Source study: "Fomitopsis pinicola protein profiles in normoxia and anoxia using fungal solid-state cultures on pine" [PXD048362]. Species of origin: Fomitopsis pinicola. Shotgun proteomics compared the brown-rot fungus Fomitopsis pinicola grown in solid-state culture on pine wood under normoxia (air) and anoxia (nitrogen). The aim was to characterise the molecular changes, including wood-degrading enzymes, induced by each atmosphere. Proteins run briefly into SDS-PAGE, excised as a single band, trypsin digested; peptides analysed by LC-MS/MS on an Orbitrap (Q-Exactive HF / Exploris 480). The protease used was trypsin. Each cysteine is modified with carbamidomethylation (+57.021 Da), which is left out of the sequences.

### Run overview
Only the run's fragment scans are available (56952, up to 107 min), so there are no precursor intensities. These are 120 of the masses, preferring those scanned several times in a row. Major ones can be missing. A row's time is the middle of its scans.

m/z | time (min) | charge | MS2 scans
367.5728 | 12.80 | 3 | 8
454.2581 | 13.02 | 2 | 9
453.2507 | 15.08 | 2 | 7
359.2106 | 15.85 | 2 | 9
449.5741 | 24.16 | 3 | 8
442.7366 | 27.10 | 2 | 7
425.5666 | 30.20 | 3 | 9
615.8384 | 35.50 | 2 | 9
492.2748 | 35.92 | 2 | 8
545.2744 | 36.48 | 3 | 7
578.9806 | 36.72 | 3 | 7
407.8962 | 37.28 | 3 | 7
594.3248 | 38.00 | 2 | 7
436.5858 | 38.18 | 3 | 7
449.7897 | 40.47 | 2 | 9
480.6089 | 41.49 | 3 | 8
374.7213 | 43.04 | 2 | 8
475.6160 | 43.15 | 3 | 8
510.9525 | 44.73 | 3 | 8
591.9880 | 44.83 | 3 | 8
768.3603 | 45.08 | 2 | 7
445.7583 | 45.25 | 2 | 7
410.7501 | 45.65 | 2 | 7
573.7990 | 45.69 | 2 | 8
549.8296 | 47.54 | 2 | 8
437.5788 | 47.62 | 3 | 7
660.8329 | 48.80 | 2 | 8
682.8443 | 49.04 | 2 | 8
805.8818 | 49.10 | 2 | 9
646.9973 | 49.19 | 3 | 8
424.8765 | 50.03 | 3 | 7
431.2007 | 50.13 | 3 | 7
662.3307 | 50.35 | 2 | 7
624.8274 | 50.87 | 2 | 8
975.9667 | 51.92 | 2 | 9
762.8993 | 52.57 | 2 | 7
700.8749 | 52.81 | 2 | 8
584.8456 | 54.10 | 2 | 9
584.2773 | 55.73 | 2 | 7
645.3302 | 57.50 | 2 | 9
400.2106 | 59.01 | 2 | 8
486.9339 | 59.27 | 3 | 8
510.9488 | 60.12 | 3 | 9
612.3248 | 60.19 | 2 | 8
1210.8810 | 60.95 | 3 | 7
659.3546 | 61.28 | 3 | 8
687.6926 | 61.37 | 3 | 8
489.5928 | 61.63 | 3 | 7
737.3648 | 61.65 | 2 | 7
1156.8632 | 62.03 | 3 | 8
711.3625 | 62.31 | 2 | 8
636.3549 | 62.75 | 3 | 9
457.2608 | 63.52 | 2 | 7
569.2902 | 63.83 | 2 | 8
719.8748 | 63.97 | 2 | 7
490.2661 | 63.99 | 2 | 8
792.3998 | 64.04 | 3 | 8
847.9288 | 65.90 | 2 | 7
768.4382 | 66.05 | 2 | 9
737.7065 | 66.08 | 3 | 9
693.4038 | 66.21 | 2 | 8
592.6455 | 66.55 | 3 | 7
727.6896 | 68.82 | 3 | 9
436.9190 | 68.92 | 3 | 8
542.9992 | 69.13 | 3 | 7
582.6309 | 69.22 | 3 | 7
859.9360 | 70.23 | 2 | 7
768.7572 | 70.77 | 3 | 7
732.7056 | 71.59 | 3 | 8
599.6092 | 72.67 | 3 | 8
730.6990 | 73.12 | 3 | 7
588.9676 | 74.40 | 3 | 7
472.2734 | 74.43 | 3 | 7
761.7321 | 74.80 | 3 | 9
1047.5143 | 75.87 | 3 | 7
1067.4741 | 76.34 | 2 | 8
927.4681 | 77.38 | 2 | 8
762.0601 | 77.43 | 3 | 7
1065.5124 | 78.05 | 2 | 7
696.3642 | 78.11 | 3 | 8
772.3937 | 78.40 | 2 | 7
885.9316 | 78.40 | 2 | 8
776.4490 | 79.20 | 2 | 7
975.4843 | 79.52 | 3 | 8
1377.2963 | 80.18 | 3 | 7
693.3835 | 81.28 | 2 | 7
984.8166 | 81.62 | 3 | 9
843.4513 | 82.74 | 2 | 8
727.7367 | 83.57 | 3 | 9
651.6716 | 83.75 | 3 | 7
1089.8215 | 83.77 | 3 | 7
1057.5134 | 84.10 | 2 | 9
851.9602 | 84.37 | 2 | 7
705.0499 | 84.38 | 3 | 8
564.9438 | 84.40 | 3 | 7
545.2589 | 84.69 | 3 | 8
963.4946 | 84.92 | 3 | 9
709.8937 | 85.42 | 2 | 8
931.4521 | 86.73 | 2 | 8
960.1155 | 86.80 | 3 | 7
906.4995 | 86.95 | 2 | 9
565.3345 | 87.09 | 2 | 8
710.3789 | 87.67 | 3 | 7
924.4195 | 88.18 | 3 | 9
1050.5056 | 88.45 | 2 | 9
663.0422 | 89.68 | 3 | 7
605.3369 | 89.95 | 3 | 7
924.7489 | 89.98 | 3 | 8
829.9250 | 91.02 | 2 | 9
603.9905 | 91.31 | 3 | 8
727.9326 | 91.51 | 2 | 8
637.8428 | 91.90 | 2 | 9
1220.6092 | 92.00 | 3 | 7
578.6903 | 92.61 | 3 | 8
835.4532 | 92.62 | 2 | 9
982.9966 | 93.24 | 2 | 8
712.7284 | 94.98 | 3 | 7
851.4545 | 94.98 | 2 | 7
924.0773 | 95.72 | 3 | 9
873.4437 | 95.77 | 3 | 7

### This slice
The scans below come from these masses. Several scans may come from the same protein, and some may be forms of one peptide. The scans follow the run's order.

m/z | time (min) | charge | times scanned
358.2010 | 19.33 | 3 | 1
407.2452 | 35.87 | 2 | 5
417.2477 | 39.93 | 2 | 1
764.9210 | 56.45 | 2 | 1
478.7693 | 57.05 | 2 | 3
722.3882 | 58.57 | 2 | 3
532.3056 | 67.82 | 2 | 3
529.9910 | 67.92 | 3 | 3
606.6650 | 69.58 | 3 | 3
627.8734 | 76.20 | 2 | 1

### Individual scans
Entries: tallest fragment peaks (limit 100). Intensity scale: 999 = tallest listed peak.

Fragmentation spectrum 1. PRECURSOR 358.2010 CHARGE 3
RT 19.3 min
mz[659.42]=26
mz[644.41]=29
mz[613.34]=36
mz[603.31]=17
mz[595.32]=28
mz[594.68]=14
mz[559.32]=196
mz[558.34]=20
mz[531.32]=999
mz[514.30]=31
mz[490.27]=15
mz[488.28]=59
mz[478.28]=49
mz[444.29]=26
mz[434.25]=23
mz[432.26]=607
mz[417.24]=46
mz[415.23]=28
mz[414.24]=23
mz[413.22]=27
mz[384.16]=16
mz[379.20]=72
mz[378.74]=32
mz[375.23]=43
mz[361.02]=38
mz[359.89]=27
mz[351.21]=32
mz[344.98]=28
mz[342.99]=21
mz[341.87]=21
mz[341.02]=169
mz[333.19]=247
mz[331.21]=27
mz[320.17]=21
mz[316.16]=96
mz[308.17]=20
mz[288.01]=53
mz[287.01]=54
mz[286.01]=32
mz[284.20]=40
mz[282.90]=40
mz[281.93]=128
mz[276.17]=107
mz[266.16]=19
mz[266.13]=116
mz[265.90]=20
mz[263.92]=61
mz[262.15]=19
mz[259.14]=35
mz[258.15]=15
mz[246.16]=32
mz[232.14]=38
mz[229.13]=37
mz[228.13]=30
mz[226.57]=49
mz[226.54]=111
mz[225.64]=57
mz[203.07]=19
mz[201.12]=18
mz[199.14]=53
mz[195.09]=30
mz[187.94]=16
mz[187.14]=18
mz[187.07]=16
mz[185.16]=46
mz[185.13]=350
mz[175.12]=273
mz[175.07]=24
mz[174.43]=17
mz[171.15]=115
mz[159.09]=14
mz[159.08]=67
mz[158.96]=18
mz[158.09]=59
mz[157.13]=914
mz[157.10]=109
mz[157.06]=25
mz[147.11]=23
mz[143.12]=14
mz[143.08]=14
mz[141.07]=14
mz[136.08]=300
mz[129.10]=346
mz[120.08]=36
Top candidate: AGHIVYGVTR - 99%
What each peak is:
432.26 y4
136.08 immonium Y
175.12 y1
266.13 b3
276.17 y2
158.09 y1-17
478.28 b5
375.23 y3
259.14 y2-17
595.32 y5
415.23 y4-17
414.24 y4-18
308.17 internal GHI

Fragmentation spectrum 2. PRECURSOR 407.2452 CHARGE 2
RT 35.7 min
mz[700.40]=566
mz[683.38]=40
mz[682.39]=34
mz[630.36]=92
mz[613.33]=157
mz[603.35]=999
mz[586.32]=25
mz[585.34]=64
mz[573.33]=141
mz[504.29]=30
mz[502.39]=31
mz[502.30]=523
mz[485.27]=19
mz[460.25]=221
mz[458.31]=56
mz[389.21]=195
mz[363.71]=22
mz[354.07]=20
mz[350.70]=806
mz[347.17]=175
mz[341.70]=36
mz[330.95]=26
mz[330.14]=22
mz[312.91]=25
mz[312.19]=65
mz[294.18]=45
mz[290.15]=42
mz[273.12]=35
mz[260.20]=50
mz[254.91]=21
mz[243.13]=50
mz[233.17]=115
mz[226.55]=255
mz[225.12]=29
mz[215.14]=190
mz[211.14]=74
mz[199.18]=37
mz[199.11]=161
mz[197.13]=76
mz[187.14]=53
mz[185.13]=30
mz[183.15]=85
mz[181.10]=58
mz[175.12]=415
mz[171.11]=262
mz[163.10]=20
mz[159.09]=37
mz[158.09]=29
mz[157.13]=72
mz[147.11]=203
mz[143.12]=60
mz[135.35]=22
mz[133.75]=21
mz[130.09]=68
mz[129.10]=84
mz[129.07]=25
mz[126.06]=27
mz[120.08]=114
Top candidate: IPTLVDR - 95%
What each peak is:
603.35 y5
350.70 y6^2
700.40 y6
502.30 y4
175.12 y1
171.11 internal PT-28
389.21 y3
215.14 internal TL
199.11 internal PT
183.15 a2
197.13 internal TL-18
211.14 b2
312.19 b3
585.34 y5-18
181.10 internal PT-18
187.14 internal TL-28
294.18 b3-18
290.15 y2
683.38 y6-17
341.70 y6-18^2
273.12 y2-17
682.39 y6-18
158.09 y1-17
586.32 y5-17
485.27 y4-17

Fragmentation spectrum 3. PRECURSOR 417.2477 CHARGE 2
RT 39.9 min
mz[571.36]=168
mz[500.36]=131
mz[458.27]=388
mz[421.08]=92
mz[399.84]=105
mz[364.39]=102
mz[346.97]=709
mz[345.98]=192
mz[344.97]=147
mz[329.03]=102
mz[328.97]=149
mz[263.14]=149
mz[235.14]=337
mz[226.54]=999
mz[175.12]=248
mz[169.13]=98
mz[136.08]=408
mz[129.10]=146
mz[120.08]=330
Top candidate: VYLPSVR - 90%
What each peak is:
136.08 immonium Y
458.27 y4
235.14 a2
175.12 y1
571.36 y5
263.14 b2

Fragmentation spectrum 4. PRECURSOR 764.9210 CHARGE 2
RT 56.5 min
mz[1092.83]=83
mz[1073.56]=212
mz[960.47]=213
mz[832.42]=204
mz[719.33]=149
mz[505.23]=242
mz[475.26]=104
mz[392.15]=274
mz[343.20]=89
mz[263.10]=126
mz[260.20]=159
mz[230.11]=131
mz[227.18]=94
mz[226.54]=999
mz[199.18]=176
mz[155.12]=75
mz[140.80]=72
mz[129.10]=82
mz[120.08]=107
Top candidate: LLTQLQLEDQATR - 99%
What each peak is:
960.47 y8
1073.56 y9
832.42 y7
199.18 a2
719.33 y6
475.26 y4
227.18 b2
343.20 internal LTQ

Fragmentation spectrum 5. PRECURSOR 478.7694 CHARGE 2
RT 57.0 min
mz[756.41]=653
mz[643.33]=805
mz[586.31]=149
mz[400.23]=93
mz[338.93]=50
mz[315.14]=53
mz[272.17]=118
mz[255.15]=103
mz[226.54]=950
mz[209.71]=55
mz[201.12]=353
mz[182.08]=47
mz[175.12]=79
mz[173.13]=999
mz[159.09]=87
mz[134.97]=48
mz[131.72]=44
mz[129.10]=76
Top candidate: SLLGWQPR - 99%
What each peak is:
173.13 a2
643.33 y5
756.41 y6
201.12 b2
586.31 y4
272.17 y2
255.15 y2-17
400.23 y3
159.09 immonium W
175.12 y1

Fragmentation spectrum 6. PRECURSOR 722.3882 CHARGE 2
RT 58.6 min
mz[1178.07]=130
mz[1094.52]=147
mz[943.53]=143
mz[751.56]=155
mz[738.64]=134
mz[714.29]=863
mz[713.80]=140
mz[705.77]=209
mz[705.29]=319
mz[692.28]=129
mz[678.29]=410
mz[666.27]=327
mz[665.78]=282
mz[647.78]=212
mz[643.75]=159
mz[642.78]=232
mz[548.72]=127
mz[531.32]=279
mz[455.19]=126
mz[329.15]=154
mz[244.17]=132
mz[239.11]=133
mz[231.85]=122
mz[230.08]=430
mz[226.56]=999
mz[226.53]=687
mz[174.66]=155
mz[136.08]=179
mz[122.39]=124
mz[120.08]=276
Top candidate: DNVTAGILEPTVSK - 90%
What each peak is:
230.08 b2
531.32 y5
329.15 b3
1094.52 b11-17
943.53 y9

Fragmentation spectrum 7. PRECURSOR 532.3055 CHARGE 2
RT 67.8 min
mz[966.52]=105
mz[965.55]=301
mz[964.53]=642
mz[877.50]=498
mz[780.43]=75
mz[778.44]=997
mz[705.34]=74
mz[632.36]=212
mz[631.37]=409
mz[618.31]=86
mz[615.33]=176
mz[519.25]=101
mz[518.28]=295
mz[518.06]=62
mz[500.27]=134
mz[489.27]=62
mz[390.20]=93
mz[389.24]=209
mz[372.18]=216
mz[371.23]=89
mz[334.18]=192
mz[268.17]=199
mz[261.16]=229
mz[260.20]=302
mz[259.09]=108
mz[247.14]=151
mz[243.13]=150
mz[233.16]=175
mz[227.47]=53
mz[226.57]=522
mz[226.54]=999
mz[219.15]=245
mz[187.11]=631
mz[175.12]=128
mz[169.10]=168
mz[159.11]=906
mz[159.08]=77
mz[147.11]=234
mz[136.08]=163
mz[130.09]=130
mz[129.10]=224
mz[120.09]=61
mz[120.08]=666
Top candidate: VSVFLEELK - 99%
What each peak is:
778.44 y6
159.11 a2
120.08 immonium F
964.53 y8
187.11 b2
877.50 y7
631.37 y5
260.20 y2
518.28 y4
219.15 internal VF-28
147.11 y1
261.16 internal FL
129.10 y1-18
372.18 internal LEE
389.24 y3
268.17 b3-18
334.18 internal SVF
233.16 internal FL-28
169.10 b2-18
247.14 internal VF
243.13 internal LE
500.27 y4-18
130.09 y1-17
259.09 internal EE
371.23 y3-18
489.27 internal VFLE

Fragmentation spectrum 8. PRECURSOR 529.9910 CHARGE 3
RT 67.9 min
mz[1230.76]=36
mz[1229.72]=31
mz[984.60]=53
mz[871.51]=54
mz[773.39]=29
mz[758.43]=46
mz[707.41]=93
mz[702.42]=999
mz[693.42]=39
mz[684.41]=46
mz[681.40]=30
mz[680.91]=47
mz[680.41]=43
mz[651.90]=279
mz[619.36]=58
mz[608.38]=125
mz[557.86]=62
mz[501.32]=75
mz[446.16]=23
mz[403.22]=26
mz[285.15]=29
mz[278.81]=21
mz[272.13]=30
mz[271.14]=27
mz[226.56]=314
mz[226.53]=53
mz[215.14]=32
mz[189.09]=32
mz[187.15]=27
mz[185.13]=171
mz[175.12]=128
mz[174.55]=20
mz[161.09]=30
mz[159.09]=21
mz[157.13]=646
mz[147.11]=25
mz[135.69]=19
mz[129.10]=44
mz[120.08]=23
Top candidate: AITSTLLLRPYLAR - 99%
What each peak is:
702.42 y12^2
157.13 a2
651.90 y11^2
185.13 b2
175.12 y1
608.38 y10^2
501.32 y8^2
557.86 y9^2
619.36 y5
871.51 y7-17
984.60 y8-17
758.43 y6-17
693.42 y12-18^2
189.09 internal TS
215.14 internal IT
1229.72 b11
161.09 internal TS-28
187.15 internal IT-28
403.22 internal ITST

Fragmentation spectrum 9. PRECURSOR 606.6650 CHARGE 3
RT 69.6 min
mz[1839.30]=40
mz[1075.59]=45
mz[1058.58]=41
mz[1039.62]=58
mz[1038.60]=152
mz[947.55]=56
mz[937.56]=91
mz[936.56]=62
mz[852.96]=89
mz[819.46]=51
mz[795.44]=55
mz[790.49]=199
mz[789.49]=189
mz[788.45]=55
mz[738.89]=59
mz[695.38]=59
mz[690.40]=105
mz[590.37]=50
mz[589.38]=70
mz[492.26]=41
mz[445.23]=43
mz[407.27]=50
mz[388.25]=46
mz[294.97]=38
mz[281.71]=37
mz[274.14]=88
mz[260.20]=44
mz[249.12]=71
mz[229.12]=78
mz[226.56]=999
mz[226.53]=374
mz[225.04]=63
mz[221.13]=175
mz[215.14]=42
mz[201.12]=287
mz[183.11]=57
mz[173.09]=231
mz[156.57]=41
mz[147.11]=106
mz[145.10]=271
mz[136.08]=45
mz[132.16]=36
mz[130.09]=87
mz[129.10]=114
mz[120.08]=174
Top candidate: IDISTNVQKEPWFIK - 99%
What each peak is:
201.12 a2
120.08 immonium F
129.10 y1-18
147.11 y1
690.40 y5
852.96 y14^2
130.09 y1-17
229.12 b2
738.89 y12^2
695.38 y11^2
947.55 y7
795.44 y13^2
819.46 y6
407.27 y3
1075.59 y8
260.20 y2
1058.58 y8-17

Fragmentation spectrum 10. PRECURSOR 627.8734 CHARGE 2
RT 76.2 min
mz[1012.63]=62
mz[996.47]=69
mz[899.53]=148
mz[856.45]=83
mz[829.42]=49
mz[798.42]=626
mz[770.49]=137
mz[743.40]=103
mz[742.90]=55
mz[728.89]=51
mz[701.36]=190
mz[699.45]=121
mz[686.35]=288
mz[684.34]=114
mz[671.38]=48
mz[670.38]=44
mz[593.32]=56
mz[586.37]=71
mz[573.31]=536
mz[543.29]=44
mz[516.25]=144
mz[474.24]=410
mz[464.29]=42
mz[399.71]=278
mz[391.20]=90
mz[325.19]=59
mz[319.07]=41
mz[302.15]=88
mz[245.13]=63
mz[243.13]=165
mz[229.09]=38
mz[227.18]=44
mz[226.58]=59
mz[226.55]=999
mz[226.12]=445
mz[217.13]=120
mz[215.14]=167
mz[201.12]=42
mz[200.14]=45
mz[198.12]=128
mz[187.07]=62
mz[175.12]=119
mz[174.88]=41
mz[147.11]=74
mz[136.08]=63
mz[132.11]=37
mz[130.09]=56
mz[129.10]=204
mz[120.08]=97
Top candidate: ELLEAIVIQAR - 90%
What each peak is:
215.14 a2
243.13 b2
899.53 y8
770.49 y7
699.45 y6
175.12 y1
586.37 y5

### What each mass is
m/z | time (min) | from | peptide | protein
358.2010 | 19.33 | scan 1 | AGHIVYGVTR | NAD-binding protein (S8G4H9)
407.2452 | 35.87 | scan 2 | IPTLVDR | Glutathione S-transferase C-terminal-like protein (S8FX65)
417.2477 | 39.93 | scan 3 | VYLPSVR | UBC core domain-containing protein (S8FRB1)
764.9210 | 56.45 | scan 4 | LLTQLQLEDQATR | UBC core domain-containing protein (S8FRB1)
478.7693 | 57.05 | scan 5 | SLLGWQPR | NAD-binding protein (S8G4H9)
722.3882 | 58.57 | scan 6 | DNVTAGILEPTVSK | T-complex protein 1 subunit alpha (A0A165Q6P1)
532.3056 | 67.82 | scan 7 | VSVFLEELK | Glutathione S-transferase C-terminal-like protein (S8FX65)
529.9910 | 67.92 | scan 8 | AITSTLLLRPYLAR | NAD-binding protein (S8G4H9)
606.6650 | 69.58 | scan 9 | IDISTNVQKEPWFIK | Glutathione S-transferase C-terminal-like protein (S8FX65)
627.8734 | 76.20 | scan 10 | ELLEAIVIQAR | UBC core domain-containing protein (S8FRB1)

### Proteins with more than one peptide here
- Scans 1, 5 and 8: 3 peptides of NAD-binding protein (FOMPIDRAFT_69056, S8G4H9, Fomitopsis schrenkii). These scans cover residues 23-32 and 255-276 of its 306 residues.
- Scans 2, 7 and 9: 3 peptides of Glutathione S-transferase C-terminal-like protein (FOMPIDRAFT_161269, S8FX65, Fomitopsis schrenkii). These scans cover residues 21-29, 42-56 and 63-69 of its 224 residues.
- Scans 3, 4 and 10: 3 peptides of UBC core domain-containing protein (FOMPIDRAFT_1162518, S8FRB1, Fomitopsis schrenkii). These scans cover residues 359-365, 472-482 and 873-885 of its 885 residues.